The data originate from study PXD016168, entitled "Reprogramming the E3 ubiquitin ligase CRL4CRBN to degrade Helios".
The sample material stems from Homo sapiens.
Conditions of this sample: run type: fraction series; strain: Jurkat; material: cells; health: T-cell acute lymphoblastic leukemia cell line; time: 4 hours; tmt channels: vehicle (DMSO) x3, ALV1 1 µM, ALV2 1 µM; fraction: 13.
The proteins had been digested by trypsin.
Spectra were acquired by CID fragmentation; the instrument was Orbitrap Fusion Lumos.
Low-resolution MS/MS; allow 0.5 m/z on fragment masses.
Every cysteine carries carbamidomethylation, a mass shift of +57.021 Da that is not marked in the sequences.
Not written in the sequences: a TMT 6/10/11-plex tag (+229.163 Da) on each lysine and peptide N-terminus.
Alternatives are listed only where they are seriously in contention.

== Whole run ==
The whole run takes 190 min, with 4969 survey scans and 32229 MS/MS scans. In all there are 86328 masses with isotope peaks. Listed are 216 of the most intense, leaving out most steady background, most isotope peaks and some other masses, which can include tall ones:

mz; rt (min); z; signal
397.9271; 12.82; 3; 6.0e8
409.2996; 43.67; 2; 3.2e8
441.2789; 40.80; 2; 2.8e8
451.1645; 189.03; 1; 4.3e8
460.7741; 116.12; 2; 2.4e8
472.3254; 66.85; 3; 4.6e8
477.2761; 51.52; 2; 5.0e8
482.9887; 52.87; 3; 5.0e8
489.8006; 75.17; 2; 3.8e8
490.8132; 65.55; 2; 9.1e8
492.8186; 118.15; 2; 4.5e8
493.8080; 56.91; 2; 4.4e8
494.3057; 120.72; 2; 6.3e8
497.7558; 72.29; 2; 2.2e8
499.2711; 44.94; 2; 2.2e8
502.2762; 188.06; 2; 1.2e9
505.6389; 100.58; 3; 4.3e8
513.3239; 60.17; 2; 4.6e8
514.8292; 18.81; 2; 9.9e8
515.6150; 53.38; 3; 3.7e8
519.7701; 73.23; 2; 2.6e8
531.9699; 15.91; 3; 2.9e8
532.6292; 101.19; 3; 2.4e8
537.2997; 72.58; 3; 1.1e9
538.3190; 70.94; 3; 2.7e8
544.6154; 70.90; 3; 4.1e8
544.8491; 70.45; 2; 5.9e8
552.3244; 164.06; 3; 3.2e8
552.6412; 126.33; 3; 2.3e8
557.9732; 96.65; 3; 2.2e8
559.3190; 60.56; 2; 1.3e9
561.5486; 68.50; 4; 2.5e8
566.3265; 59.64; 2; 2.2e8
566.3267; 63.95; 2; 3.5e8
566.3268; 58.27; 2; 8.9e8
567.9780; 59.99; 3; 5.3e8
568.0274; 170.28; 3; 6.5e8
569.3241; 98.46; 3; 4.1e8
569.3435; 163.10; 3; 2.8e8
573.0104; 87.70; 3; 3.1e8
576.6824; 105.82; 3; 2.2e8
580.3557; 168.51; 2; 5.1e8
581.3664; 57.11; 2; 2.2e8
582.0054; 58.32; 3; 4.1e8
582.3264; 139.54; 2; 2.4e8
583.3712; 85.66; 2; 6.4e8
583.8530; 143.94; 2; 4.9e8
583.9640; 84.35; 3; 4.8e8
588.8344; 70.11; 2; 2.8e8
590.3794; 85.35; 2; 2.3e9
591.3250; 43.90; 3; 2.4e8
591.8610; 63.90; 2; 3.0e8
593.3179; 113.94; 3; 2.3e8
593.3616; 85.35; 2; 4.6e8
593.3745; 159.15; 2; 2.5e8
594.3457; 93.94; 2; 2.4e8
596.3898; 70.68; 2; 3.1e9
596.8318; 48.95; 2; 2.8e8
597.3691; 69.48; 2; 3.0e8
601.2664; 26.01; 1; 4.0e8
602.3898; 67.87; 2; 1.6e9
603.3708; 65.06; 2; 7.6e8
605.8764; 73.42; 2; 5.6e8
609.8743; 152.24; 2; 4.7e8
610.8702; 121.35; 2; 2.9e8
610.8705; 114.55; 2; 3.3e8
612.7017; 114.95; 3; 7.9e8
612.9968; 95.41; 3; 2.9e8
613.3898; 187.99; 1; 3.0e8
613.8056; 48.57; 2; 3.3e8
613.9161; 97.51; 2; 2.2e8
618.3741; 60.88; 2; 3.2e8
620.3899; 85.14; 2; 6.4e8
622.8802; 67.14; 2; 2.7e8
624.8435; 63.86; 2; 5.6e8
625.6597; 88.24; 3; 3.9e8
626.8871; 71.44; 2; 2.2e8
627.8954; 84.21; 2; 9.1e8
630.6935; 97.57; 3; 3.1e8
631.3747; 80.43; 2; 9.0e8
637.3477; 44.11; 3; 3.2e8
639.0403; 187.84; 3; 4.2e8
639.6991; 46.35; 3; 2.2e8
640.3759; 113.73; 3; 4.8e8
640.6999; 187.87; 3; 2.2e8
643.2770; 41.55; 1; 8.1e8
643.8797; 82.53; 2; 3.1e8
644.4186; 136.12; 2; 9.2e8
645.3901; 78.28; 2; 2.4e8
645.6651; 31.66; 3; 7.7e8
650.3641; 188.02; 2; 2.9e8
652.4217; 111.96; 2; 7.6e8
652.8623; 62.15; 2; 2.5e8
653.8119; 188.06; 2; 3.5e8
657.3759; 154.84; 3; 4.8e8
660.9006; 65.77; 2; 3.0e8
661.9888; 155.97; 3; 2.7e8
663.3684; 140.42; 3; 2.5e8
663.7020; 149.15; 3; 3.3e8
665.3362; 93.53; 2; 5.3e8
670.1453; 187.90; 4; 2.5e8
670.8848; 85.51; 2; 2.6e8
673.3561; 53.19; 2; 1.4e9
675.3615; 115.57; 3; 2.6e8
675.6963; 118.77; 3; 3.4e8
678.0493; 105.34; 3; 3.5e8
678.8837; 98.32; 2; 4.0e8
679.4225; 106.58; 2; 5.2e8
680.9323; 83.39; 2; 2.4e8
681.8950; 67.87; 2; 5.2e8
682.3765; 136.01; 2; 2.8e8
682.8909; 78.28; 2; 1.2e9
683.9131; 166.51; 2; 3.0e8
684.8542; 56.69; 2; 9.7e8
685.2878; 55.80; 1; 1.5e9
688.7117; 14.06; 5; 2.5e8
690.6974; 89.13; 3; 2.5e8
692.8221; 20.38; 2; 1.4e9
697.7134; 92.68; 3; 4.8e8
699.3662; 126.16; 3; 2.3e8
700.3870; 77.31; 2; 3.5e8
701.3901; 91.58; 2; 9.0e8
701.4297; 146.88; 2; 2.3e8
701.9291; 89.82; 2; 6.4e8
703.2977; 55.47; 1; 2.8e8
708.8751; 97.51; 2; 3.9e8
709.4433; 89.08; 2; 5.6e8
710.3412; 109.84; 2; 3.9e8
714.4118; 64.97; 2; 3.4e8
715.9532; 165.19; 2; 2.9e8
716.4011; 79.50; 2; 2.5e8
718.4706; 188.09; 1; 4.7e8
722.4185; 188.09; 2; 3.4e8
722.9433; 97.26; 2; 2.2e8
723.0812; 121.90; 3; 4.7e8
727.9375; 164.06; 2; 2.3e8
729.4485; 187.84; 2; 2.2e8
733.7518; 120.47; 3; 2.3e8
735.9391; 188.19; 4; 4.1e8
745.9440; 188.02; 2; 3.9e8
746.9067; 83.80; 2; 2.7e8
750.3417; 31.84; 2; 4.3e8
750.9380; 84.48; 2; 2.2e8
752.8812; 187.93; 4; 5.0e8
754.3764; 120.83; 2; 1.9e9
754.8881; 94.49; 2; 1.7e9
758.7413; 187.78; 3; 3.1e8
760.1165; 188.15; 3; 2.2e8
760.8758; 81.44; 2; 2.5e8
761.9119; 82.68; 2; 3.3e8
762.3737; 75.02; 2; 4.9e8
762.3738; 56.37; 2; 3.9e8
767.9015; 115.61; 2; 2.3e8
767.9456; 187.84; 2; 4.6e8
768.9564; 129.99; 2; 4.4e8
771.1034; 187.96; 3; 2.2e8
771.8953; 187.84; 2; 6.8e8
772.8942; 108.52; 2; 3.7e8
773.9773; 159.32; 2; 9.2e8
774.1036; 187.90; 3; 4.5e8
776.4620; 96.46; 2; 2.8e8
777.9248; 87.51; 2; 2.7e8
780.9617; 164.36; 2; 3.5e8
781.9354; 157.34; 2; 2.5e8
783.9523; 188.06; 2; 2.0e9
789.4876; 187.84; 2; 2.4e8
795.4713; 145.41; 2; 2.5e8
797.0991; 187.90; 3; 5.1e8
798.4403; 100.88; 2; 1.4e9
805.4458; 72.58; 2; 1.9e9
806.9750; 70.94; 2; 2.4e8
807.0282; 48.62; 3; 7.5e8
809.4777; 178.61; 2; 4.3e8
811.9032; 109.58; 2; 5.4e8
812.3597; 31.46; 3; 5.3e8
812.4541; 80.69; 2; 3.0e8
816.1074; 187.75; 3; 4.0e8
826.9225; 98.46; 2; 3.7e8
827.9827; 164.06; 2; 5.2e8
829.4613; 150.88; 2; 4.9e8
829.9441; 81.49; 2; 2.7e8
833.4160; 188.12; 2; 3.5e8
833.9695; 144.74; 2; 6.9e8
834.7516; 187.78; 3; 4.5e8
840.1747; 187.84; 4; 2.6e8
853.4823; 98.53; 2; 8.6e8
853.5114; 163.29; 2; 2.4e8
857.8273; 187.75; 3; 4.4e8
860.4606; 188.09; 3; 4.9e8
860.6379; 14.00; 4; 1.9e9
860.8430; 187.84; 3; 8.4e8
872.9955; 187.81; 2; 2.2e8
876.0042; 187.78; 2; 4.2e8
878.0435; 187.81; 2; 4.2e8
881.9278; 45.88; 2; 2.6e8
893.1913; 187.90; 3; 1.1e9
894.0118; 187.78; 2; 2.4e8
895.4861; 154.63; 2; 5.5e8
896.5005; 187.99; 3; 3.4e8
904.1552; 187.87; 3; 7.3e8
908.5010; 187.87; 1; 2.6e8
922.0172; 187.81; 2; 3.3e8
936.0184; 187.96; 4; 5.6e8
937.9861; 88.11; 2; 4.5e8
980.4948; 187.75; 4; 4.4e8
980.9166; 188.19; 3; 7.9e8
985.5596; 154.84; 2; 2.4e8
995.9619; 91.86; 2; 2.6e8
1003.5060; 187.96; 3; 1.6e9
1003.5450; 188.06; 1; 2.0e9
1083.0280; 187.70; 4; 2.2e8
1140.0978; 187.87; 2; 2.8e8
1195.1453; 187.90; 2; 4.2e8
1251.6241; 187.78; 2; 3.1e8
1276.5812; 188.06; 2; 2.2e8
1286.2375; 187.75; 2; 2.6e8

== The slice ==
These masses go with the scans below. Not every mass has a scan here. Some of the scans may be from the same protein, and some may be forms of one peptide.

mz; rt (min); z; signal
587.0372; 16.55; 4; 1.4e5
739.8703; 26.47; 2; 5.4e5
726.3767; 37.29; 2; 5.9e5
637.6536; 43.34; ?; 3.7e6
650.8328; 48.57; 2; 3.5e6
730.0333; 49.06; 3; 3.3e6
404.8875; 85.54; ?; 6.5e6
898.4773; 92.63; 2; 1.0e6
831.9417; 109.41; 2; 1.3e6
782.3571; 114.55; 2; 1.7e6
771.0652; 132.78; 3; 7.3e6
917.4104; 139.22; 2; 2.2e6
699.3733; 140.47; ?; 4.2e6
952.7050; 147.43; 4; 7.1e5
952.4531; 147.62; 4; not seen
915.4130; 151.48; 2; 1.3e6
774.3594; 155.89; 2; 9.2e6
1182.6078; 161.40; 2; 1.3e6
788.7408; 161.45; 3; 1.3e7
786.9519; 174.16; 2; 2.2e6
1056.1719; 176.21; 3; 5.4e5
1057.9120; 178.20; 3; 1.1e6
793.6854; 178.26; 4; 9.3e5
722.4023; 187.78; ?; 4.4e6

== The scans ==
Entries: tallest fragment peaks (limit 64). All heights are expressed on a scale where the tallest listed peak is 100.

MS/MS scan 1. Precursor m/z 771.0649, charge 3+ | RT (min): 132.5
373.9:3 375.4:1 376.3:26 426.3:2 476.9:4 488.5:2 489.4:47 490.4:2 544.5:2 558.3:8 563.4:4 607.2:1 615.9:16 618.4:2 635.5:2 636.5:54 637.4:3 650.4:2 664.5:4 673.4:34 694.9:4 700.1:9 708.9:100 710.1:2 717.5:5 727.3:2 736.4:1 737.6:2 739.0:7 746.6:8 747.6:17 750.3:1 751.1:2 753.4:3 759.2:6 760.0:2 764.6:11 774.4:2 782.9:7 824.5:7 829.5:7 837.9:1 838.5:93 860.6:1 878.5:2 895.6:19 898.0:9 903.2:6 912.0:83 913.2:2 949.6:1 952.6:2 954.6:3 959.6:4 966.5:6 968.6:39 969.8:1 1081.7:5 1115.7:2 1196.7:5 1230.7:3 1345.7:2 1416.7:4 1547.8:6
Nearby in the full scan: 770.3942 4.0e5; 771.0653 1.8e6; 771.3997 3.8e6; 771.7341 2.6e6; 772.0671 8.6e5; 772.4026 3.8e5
Likeliest peptide: PVHSSTNYDDAMQFLK, confident
Explained peaks:
376.3 → y1
489.4 → y2
636.5 → y3
764.6 → y4
895.6 → y5
966.5 → y6
1081.7 → y7
1196.7 → y8
426.3 → b2
563.4 → b3
650.4 → b4
952.6 → b7
476.9 → b7^2
1115.7 → b8
558.3 → b8^2
1230.7 → b9
615.9 → b9^2
1345.7 → b10
673.4 → b10^2
1416.7 → b11
708.9 → b11^2
1547.8 → b12
774.4 → b12^2
912.0 → b14^2
968.6 → b15^2
746.6 → y4-H2O
747.6 → y4-NH3
878.5 → y5-NH3
664.5 → b10-H2O^2
700.1 → b11-H2O^2
829.5 → b13-H2O^2
959.6 → b15-H2O^2
838.5 → b6 or b13^2
490.4 → y2+i
637.4 → y3+i

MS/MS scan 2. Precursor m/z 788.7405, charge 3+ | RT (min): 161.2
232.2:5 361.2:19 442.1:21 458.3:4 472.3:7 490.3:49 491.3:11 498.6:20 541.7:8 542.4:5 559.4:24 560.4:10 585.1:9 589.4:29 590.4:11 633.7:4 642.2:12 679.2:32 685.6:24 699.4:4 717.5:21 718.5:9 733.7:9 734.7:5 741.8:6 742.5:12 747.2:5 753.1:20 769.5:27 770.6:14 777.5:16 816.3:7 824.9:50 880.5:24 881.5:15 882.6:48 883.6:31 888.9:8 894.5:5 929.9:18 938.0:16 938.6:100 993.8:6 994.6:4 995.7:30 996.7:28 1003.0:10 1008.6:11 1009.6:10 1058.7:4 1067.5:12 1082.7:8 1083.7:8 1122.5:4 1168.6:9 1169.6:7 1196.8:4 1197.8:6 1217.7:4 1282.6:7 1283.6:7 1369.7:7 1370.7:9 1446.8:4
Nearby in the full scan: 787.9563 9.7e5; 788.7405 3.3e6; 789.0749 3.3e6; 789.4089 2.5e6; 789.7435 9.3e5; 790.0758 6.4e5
Likeliest peptide: DLTPLILSNCQYQVEEGR, confident
Explained peaks:
232.2 → y2
361.2 → y3
490.3 → y4
589.4 → y5
717.5 → y6
880.5 → y7
1008.6 → y8
1168.6 → y9
585.1 → y9^2
1282.6 → y10
642.2 → y10^2
1369.7 → y11
685.6 → y11^2
741.8 → y12^2
458.3 → b2
559.4 → b3
769.5 → b5
882.6 → b6
442.1 → b6^2
995.7 → b7
498.6 → b7^2
1082.7 → b8
1196.8 → b9
679.2 → b10^2
824.9 → b12^2
938.0 → b14^2
1067.5 → b16^2
472.3 → y4-H2O
699.4 → y6-H2O
894.5 → y15-H2O^2
993.8 → b15-H2O^2
491.3 → y4+i
560.4 → b3+i
590.4 → y5+i
718.5 → y6+i
770.6 → b5+i
881.5 → y7+i
883.6 → b6+i
1169.6 → y9+i

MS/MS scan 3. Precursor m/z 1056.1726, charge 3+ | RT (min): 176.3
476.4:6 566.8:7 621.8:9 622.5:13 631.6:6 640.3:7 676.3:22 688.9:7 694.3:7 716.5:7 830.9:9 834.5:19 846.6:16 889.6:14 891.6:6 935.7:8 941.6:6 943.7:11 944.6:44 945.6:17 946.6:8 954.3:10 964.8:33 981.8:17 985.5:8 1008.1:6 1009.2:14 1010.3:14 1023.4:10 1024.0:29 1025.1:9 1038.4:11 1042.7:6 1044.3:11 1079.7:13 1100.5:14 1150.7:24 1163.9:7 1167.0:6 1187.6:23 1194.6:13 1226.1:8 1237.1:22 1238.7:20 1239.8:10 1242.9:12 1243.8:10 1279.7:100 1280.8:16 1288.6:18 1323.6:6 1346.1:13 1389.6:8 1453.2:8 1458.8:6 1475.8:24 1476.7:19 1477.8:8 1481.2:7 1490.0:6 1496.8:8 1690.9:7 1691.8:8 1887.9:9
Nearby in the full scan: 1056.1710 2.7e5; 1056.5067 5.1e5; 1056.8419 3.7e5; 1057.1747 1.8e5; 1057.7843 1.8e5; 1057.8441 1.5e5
Likeliest peptide: SIFSGIGSTAEPVSQSTTSDYQW[+31.9898]DVSR, probable
Explained peaks:
476.4 → y4
694.3 → y5
985.5 → y7
1100.5 → y8
1187.6 → y9
1288.6 → y10
1389.6 → y11
1887.9 → y16
944.6 → y16^2
1009.2 → y17^2
1167.0 → y21^2
834.5 → b6
891.6 → b7
1079.7 → b9
1150.7 → b10
1279.7 → b11
688.9 → b12^2
1475.8 → b13
1690.9 → b15
889.6 → b16^2
1237.1 → b22^2
1346.1 → b23^2
1453.2 → b25^2
1496.8 → b26^2
676.3 → y5-H2O
981.8 → b18-H2O^2
1280.8 → b11+i

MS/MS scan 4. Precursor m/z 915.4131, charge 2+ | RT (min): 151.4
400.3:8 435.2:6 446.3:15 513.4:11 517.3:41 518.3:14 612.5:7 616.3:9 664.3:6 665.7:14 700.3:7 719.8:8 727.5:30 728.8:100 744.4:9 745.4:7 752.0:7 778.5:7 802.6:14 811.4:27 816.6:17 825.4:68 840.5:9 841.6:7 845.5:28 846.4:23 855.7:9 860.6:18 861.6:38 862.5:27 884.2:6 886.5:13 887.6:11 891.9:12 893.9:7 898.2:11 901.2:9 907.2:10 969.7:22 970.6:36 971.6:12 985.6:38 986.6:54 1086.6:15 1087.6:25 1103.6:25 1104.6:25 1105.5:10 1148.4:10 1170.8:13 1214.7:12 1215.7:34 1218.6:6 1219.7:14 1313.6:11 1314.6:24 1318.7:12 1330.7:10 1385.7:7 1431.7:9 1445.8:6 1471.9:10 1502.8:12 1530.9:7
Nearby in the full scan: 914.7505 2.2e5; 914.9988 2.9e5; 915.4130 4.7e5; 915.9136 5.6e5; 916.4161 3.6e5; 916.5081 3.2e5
Likeliest peptide: SEAPNWATQDS[+27.9949]GFY, unlikely
Explained peaks:
616.3 → y5
744.4 → y6
845.5 → y7
1313.6 → y11
446.3 → b2
517.3 → b3
985.6 → b7
1086.6 → b8
1214.7 → b9
886.5 → a6
518.3 → b3+i

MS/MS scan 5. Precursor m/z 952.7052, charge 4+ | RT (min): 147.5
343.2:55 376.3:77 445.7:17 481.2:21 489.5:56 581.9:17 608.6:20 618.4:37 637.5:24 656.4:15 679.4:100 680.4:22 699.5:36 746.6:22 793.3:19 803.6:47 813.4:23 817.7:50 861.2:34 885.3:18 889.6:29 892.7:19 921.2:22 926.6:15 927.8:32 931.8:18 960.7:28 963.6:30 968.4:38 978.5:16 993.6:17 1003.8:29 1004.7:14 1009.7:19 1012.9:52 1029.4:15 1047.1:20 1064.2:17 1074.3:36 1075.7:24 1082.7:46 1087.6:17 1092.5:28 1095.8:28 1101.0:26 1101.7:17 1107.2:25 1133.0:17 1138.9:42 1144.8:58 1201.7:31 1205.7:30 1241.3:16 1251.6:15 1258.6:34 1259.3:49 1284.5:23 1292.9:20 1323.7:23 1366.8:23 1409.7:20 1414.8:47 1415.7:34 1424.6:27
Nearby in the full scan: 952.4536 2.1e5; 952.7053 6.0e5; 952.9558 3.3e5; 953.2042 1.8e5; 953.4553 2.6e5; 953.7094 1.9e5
Likeliest peptide: LPPAAPIADSENNNSTMASASEGEMECGQELK as its M+1 isotope, probable
Explained peaks:
376.3 → y1
489.5 → y2
618.4 → y3
746.6 → y4
803.6 → y5
963.6 → y6
1092.5 → y7
1409.7 → y10
813.4 → y12^2
892.7 → y14^2
993.6 → y16^2
1087.6 → y18^2
1144.8 → y19^2
1201.7 → y20^2
1258.6 → y21^2
1366.8 → y23^2
1424.6 → y24^2
343.2 → b1
679.4 → b5
889.6 → b7
960.7 → b8
1075.7 → b9
1012.9 → b18^2
1292.9 → b24^2
1003.8 → b18-H2O^2
1047.1 → b19-H2O^2
1082.7 → b20-H2O^2
680.4 → b5+i

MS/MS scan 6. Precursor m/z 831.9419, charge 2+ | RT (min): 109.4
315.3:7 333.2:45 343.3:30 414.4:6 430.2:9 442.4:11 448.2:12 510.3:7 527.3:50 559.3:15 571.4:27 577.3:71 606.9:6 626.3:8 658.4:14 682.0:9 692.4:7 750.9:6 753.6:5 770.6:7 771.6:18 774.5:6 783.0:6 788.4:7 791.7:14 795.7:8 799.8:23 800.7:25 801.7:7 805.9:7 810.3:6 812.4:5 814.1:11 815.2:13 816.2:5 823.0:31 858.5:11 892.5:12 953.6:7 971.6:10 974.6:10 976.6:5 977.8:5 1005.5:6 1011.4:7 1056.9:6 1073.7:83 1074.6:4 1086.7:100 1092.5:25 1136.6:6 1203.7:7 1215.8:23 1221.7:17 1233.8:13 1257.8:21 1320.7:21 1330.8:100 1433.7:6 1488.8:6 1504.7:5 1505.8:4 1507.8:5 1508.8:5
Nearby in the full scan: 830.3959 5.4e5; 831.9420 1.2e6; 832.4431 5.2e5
Likeliest peptide: LVESISLDEN[+0.9840]GTR, confident
Explained peaks:
333.2 → y3
448.2 → y4
577.3 → y5
692.4 → y6
892.5 → y8
1005.5 → y9
1092.5 → y10
1221.7 → y11
1320.7 → y12
343.3 → b1
442.4 → b2
571.4 → b3
658.4 → b4
771.6 → b5
858.5 → b6
971.6 → b7
1086.7 → b8
1215.8 → b9
1330.8 → b10
1488.8 → b12
430.2 → y4-H2O
559.3 → y5-H2O
788.4 → y7-NH3
1203.7 → y11-H2O
753.6 → b5-H2O
953.6 → b7-H2O
414.4 → a2
823.0 → precursor-H2O^2

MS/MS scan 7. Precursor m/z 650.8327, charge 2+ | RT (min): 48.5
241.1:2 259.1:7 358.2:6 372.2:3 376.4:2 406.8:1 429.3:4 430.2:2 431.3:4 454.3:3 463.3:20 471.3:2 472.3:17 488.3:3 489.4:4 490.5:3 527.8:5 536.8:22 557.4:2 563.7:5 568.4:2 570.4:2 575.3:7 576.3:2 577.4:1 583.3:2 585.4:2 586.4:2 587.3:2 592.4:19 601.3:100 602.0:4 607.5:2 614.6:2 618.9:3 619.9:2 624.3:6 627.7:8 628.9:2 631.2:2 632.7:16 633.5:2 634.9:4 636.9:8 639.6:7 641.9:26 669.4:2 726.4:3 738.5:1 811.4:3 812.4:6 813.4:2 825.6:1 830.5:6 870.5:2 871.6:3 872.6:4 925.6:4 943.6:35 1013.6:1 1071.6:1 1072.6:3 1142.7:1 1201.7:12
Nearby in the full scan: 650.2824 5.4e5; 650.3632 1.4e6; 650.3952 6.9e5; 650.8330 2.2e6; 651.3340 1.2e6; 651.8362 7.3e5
Likeliest peptide: not identified

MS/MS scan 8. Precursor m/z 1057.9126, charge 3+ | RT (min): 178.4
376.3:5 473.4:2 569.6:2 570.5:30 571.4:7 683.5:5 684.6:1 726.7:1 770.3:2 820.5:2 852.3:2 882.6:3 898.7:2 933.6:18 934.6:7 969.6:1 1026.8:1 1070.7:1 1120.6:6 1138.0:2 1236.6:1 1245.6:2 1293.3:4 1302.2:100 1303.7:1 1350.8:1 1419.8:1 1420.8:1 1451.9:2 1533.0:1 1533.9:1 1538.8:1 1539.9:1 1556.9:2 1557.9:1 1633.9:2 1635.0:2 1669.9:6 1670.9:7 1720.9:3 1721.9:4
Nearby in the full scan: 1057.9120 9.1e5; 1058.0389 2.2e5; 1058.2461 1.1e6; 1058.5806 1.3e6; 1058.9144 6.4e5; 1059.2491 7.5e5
Likeliest peptide: ATSTTELPPEYLTSPLSQQSQLPPK, confident
Explained peaks:
376.3 → y1
473.4 → y2
570.5 → y3
683.5 → y4
1120.6 → y18^2
933.6 → b7
1633.9 → b13
1720.9 → b14
1138.0 → b19^2
571.4 → y3+i
684.6 → y4+i
934.6 → b7+i
1635.0 → b13+i

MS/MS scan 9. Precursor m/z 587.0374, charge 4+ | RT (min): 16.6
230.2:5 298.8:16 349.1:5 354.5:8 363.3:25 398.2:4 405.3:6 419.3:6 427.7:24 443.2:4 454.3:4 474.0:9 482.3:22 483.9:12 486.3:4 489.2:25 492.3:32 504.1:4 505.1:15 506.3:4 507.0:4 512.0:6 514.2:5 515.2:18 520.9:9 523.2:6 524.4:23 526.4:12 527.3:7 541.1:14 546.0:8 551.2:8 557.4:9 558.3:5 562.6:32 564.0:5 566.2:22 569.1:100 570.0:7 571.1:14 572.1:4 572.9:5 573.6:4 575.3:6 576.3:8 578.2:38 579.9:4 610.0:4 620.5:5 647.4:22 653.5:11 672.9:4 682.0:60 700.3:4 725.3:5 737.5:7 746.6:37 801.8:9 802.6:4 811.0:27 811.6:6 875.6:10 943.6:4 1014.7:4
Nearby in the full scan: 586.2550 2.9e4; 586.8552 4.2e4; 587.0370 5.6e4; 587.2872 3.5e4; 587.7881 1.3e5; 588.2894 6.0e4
Likeliest peptide: DHNEEEGEETGLRDEK, confident
Explained peaks:
505.1 → y2
620.5 → y3
474.0 → y6^2
524.4 → y7^2
653.5 → y9^2
682.0 → y10^2
746.6 → y11^2
811.0 → y12^2
541.1 → y12^3
875.6 → y13^2
482.3 → b2
298.8 → b3^2
725.3 → b4
363.3 → b4^2
427.7 → b5^2
492.3 → b6^2
520.9 → b7^2
700.3 → b10^2
454.3 → a2
578.2 → b3-H2O or y13-H2O^3
506.3 → y2+i

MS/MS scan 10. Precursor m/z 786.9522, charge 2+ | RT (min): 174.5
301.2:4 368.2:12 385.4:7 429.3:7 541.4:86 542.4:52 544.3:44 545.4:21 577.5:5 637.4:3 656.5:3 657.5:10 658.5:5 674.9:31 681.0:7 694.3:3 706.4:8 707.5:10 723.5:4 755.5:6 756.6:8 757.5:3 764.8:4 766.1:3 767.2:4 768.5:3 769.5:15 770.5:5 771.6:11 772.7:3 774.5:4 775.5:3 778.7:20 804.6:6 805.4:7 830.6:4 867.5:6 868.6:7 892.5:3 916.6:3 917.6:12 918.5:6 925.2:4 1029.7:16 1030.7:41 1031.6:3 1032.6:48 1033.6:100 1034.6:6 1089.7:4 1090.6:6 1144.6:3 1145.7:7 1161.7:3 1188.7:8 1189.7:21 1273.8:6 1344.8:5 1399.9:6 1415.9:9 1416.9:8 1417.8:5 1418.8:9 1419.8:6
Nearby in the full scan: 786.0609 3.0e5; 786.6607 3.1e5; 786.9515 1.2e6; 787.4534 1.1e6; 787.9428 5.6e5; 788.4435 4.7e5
Likeliest peptide: AQDLFLDGVPLR, confident
Explained peaks:
385.4 → y3
541.4 → y5
656.5 → y6
769.5 → y7
916.6 → y8
1029.7 → y9
1144.6 → y10
301.2 → b1
429.3 → b2
544.3 → b3
657.5 → b4
804.6 → b5
917.6 → b6
1032.6 → b7
1089.7 → b8
1188.7 → b9
368.2 → y3-NH3
545.4 → b3+i
658.5 → b4+i
770.5 → y7+i
918.5 → b6+i

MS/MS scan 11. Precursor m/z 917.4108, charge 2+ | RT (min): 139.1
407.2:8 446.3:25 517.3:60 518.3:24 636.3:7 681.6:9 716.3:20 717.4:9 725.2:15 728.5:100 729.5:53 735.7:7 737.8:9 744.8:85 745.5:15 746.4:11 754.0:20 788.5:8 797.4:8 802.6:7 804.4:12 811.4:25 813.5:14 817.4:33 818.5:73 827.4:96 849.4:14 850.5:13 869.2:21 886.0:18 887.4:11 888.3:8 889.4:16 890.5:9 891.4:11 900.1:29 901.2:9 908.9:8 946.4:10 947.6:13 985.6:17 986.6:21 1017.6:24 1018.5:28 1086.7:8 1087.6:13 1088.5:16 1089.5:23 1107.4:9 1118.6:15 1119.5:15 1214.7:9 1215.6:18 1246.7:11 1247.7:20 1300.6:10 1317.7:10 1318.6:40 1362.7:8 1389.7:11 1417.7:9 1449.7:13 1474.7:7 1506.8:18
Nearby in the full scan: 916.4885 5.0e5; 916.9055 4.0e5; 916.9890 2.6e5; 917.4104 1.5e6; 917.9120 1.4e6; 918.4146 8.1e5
Likeliest peptide: SEAPNW[+31.9898]ATQDSGFY, probable
Explained peaks:
716.3 → y6
817.4 → y7
1317.7 → y11
446.3 → b2
517.3 → b3
728.5 → b5
946.4 → b6
1017.6 → b7
1118.6 → b8
1246.7 → b9
1088.5 → y9-H2O
1089.5 → y9-NH3
518.3 → b3+i
717.4 → y6+i
729.5 → b5+i

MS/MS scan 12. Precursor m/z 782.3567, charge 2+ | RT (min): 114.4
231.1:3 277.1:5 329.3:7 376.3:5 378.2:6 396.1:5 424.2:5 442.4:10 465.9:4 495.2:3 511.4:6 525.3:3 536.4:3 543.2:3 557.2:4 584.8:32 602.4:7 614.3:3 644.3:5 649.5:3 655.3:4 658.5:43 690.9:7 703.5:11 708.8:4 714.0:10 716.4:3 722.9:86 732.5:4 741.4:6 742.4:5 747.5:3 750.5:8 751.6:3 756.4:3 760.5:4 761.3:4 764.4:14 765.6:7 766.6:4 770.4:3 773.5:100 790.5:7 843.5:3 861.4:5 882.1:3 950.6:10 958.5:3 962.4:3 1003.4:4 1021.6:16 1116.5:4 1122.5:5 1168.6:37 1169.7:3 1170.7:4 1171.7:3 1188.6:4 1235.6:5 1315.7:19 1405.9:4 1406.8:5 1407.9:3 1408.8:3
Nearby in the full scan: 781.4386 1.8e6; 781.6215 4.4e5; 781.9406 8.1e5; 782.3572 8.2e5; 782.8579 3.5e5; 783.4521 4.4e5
Likeliest peptide: VLCTSCAM[+15.9949]FET, confident
Explained peaks:
396.1 → y3
543.2 → y4
614.3 → y5
861.4 → y7
962.4 → y8
1122.5 → y9
1235.6 → y10
329.3 → b1
442.4 → b2
602.4 → b3
703.5 → b4
790.5 → b5
950.6 → b6
1021.6 → b7
1168.6 → b8
1315.7 → b9
231.1 → y2-H2O
378.2 → y3-H2O
525.3 → y4-H2O
756.4 → y6-H2O
843.5 → y7-H2O
773.5 → precursor-H2O^2
1169.7 → b8+i

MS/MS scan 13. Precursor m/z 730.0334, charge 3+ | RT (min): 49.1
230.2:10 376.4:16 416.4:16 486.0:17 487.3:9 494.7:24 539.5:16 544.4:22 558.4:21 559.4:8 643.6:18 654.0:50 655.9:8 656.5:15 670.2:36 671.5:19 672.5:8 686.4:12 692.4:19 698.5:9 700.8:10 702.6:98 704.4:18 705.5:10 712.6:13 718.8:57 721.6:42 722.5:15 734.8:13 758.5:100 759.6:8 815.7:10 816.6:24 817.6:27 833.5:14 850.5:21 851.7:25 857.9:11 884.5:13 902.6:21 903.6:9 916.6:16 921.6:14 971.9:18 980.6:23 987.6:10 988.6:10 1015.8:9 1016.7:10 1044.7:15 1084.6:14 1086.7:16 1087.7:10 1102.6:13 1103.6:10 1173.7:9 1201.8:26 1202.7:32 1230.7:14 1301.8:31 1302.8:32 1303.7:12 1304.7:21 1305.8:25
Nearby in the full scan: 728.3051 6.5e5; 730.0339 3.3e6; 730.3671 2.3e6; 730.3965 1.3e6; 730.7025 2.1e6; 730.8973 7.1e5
Likeliest peptide: QEALSGSLADHEYTARPN, confident
Explained peaks:
230.2 → y2
721.6 → y6
850.5 → y7
987.6 → y8
1102.6 → y9
1173.7 → y10
851.7 → y16^2
487.3 → b2
671.5 → b4
758.5 → b5
902.6 → b7
1015.8 → b8
1086.7 → b9
1201.8 → b10
670.2 → b11^2
734.8 → b12^2
654.0 → b16^3
704.4 → y6-NH3
833.5 → y7-NH3
1084.6 → y9-H2O
884.5 → b7-H2O
643.6 → a4
558.4 → y5 or b3
672.5 → b4+i
705.5 → y6-NH3+i
722.5 → y6+i
903.6 → b7+i
1087.7 → b9+i
1103.6 → y9+i

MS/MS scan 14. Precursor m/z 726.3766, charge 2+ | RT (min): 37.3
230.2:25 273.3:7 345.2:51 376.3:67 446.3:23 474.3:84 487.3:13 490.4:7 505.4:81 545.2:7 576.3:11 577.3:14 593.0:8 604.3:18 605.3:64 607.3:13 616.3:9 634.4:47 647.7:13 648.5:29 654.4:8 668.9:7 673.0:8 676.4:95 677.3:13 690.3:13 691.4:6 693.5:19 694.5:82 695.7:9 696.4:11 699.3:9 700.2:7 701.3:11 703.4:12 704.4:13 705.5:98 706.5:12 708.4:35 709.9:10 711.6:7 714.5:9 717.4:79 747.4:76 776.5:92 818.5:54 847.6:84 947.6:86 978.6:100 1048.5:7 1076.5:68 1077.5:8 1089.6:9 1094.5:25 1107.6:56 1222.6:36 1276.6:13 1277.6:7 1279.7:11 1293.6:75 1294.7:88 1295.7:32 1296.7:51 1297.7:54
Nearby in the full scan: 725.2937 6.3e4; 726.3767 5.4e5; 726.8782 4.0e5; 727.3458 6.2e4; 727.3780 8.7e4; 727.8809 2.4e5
Likeliest peptide: DEMAAAEEK, confident
Explained peaks:
376.3 → y1
505.4 → y2
634.4 → y3
705.5 → y4
776.5 → y5
847.6 → y6
978.6 → y7
1107.6 → y8
345.2 → b1
474.3 → b2
605.3 → b3
676.4 → b4
747.4 → b5
818.5 → b6
947.6 → b7
1076.5 → b8
487.3 → y2-H2O
1089.6 → y8-H2O
545.2 → y8-H2O^2
446.3 → a2
577.3 → a3
1048.5 → a8
717.4 → precursor-H2O^2
677.3 → b4+i
706.5 → y4+i
1077.5 → b8+i

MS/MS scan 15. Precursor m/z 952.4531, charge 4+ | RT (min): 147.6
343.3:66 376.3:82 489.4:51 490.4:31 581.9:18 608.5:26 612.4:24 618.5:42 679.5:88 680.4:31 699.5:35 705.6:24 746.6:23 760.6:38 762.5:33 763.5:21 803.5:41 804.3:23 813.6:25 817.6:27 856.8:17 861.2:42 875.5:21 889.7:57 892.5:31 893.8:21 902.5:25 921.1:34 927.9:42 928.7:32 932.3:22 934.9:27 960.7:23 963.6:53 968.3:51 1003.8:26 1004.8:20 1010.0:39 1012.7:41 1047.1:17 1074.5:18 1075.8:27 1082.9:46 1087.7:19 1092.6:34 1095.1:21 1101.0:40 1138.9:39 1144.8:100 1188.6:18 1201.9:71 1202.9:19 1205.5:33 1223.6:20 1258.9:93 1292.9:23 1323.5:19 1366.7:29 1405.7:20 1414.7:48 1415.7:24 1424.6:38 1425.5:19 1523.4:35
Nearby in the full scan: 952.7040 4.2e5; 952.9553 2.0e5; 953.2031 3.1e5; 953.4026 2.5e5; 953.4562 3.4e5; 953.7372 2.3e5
Likeliest peptide: LPPAAPIADSENNNSTMASASEGEMECGQELK, confident
Explained peaks:
376.3 → y1
489.4 → y2
618.5 → y3
746.6 → y4
803.5 → y5
963.6 → y6
1092.6 → y7
1223.6 → y8
612.4 → y8^2
705.6 → y10^2
813.6 → y12^2
892.5 → y14^2
1087.7 → y18^2
1144.8 → y19^2
1201.9 → y20^2
1258.9 → y21^2
1323.5 → y22^2
1366.7 → y23^2
343.3 → b1
608.5 → b4
679.5 → b5
889.7 → b7
960.7 → b8
1075.8 → b9
581.9 → b10^2
1405.7 → b12
817.6 → b14^2
1012.7 → b18^2
1292.9 → b24^2
1074.5 → y7-H2O
902.5 → b16-H2O^2
1003.8 → b18-H2O^2
1047.1 → b19-H2O^2
680.4 → b5+i
804.3 → y5+i

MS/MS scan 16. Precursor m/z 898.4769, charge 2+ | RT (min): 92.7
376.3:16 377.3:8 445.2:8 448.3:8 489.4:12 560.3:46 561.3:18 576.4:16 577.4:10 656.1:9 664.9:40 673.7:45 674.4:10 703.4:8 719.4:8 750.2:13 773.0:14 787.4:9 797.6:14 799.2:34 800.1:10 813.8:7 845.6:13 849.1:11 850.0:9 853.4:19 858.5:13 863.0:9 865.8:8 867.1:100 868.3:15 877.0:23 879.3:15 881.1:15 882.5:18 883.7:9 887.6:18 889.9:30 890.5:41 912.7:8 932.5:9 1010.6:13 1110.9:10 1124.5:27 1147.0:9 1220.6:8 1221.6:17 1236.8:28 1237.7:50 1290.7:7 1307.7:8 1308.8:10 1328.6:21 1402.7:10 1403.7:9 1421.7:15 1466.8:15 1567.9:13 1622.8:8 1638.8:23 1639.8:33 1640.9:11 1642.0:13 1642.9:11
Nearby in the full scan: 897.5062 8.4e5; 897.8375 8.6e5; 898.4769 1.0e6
Likeliest peptide: TNDINCCLSIK, confident
Explained peaks:
376.3 → y1
489.4 → y2
576.4 → y3
1236.8 → y8
445.2 → b2
560.3 → b3
787.4 → b5
1220.6 → b8
1307.7 → b9
1290.7 → b9-NH3
1402.7 → b10-H2O
561.3 → b3+i

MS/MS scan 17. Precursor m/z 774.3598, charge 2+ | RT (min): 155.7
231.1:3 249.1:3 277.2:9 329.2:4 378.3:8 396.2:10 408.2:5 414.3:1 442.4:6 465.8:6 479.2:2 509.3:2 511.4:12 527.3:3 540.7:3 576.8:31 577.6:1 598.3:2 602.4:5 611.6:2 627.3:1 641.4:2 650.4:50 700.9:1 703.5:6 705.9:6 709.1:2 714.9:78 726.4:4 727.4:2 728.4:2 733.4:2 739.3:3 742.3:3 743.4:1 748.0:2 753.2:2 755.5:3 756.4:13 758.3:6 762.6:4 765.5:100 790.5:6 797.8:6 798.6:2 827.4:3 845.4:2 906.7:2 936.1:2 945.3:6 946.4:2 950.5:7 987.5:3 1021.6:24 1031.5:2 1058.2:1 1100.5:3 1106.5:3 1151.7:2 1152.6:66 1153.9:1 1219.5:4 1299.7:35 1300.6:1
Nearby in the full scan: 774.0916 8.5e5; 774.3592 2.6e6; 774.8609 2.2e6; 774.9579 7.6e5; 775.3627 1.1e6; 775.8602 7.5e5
Relative to scan 12, the neutral mass is about 15.99 Da lighter. Shared peaks include that scan's b1, b2, b3, b4, b5, b6, b7 and y3. Shifted by that mass: scan 12's b8 to 1152.6, b9 to 1299.7, y4 to 527.3, y7 to 845.4, y9 to 1106.5.
Likeliest peptide: VLCTSCAMFET, confident
Explained peaks:
249.1 → y2
396.2 → y3
527.3 → y4
758.3 → y6
845.4 → y7
1106.5 → y9
1219.5 → y10
329.2 → b1
442.4 → b2
602.4 → b3
703.5 → b4
790.5 → b5
950.5 → b6
1021.6 → b7
1152.6 → b8
1299.7 → b9
231.1 → y2-H2O
378.3 → y3-H2O
509.3 → y4-H2O
827.4 → y7-H2O
762.6 → a5
765.5 → precursor-H2O^2
1300.6 → b9+i

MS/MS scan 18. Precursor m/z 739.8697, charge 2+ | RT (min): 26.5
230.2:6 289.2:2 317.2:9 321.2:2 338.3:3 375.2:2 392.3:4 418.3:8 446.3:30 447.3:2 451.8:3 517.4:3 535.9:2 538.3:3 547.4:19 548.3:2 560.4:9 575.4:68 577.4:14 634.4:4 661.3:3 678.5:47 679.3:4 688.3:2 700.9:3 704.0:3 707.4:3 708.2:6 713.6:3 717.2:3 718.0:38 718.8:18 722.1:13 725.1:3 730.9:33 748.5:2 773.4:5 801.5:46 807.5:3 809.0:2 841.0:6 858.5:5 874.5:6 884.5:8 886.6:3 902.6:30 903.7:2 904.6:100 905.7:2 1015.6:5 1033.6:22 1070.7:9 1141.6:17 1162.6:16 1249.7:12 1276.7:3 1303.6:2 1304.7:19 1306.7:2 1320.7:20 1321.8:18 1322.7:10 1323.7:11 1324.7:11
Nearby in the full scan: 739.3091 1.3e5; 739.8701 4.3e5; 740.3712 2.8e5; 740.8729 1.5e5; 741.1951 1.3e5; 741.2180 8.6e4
Likeliest peptide: SEEPETPAAYR, confident
Explained peaks:
338.3 → y2
577.4 → y5
678.5 → y6
807.5 → y7
904.6 → y8
1033.6 → y9
517.4 → y9^2
1162.6 → y10
317.2 → b1
446.3 → b2
575.4 → b3
801.5 → b5
902.6 → b6
1070.7 → b8
1141.6 → b9
1304.7 → b10
321.2 → y2-NH3
392.3 → y3-NH3
560.4 → y5-NH3
661.3 → y6-NH3
886.6 → y8-H2O
1015.6 → y9-H2O
884.5 → b6-H2O
418.3 → a2
547.4 → a3
773.4 → a5
874.5 → a6
1276.7 → a10
730.9 → precursor-H2O^2
447.3 → b2+i
679.3 → y6+i
903.7 → b6+i
905.7 → y8+i

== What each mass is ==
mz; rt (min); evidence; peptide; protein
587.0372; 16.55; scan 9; DHNEEEGEETGLRDEK; LRRFIP1
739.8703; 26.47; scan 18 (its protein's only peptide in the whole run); SEEPETPAAYR; UQCC4 (rests on one peptide)
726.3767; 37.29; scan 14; DEMAAAEEK; RNF213
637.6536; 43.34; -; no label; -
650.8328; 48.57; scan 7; no label; -
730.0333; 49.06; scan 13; QEALSGSLADHEYTARPN; PHF8
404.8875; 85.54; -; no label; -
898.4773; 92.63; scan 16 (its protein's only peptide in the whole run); TNDINCCLSIK; PARP8 (rests on one peptide)
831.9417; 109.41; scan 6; LVESISLDEN[+0.9840]GTR; RNF213
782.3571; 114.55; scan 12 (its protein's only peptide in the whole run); VLCTSCAM[+15.9949]FET; SIVA1 (rests on one peptide)
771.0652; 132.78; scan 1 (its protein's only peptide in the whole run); PVHSSTNYDDAMQFLK; ZNF148 (rests on one peptide)
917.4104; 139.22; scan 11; SEAPNW[+31.9898]ATQDSGFY; EIF3E
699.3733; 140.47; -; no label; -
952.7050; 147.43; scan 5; LPPAAPIADSENNNSTMASASEGEMECGQELK as its M+1 isotope; RNF213
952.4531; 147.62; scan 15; LPPAAPIADSENNNSTMASASEGEMECGQELK; RNF213
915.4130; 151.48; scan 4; SEAPNWATQDS[+27.9949]GFY (only a guess); EIF3E, if the peptide is right
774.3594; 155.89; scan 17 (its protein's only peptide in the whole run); VLCTSCAMFET; SIVA1 (rests on one peptide)
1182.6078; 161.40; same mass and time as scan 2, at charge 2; DLTPLILSNCQYQVEEGR; RNF213
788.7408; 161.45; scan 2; DLTPLILSNCQYQVEEGR; RNF213
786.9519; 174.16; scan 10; AQDLFLDGVPLR; RNF213
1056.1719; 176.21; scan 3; SIFSGIGSTAEPVSQSTTSDYQW[+31.9898]DVSR; MTDH
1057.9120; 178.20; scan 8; ATSTTELPPEYLTSPLSQQSQLPPK; HGS
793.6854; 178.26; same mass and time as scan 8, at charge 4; ATSTTELPPEYLTSPLSQQSQLPPK; HGS
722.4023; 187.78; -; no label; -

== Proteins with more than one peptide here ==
- Scans 2, 5, 6, 10, 14 and 15: 5 peptides of E3 ubiquitin-protein ligase RNF213 (RNF213, Q63HN8). These scans cover residues 25-56, 319-327, 2601-2613, 2728-2739 and 4928-4945 of its 5207 residues.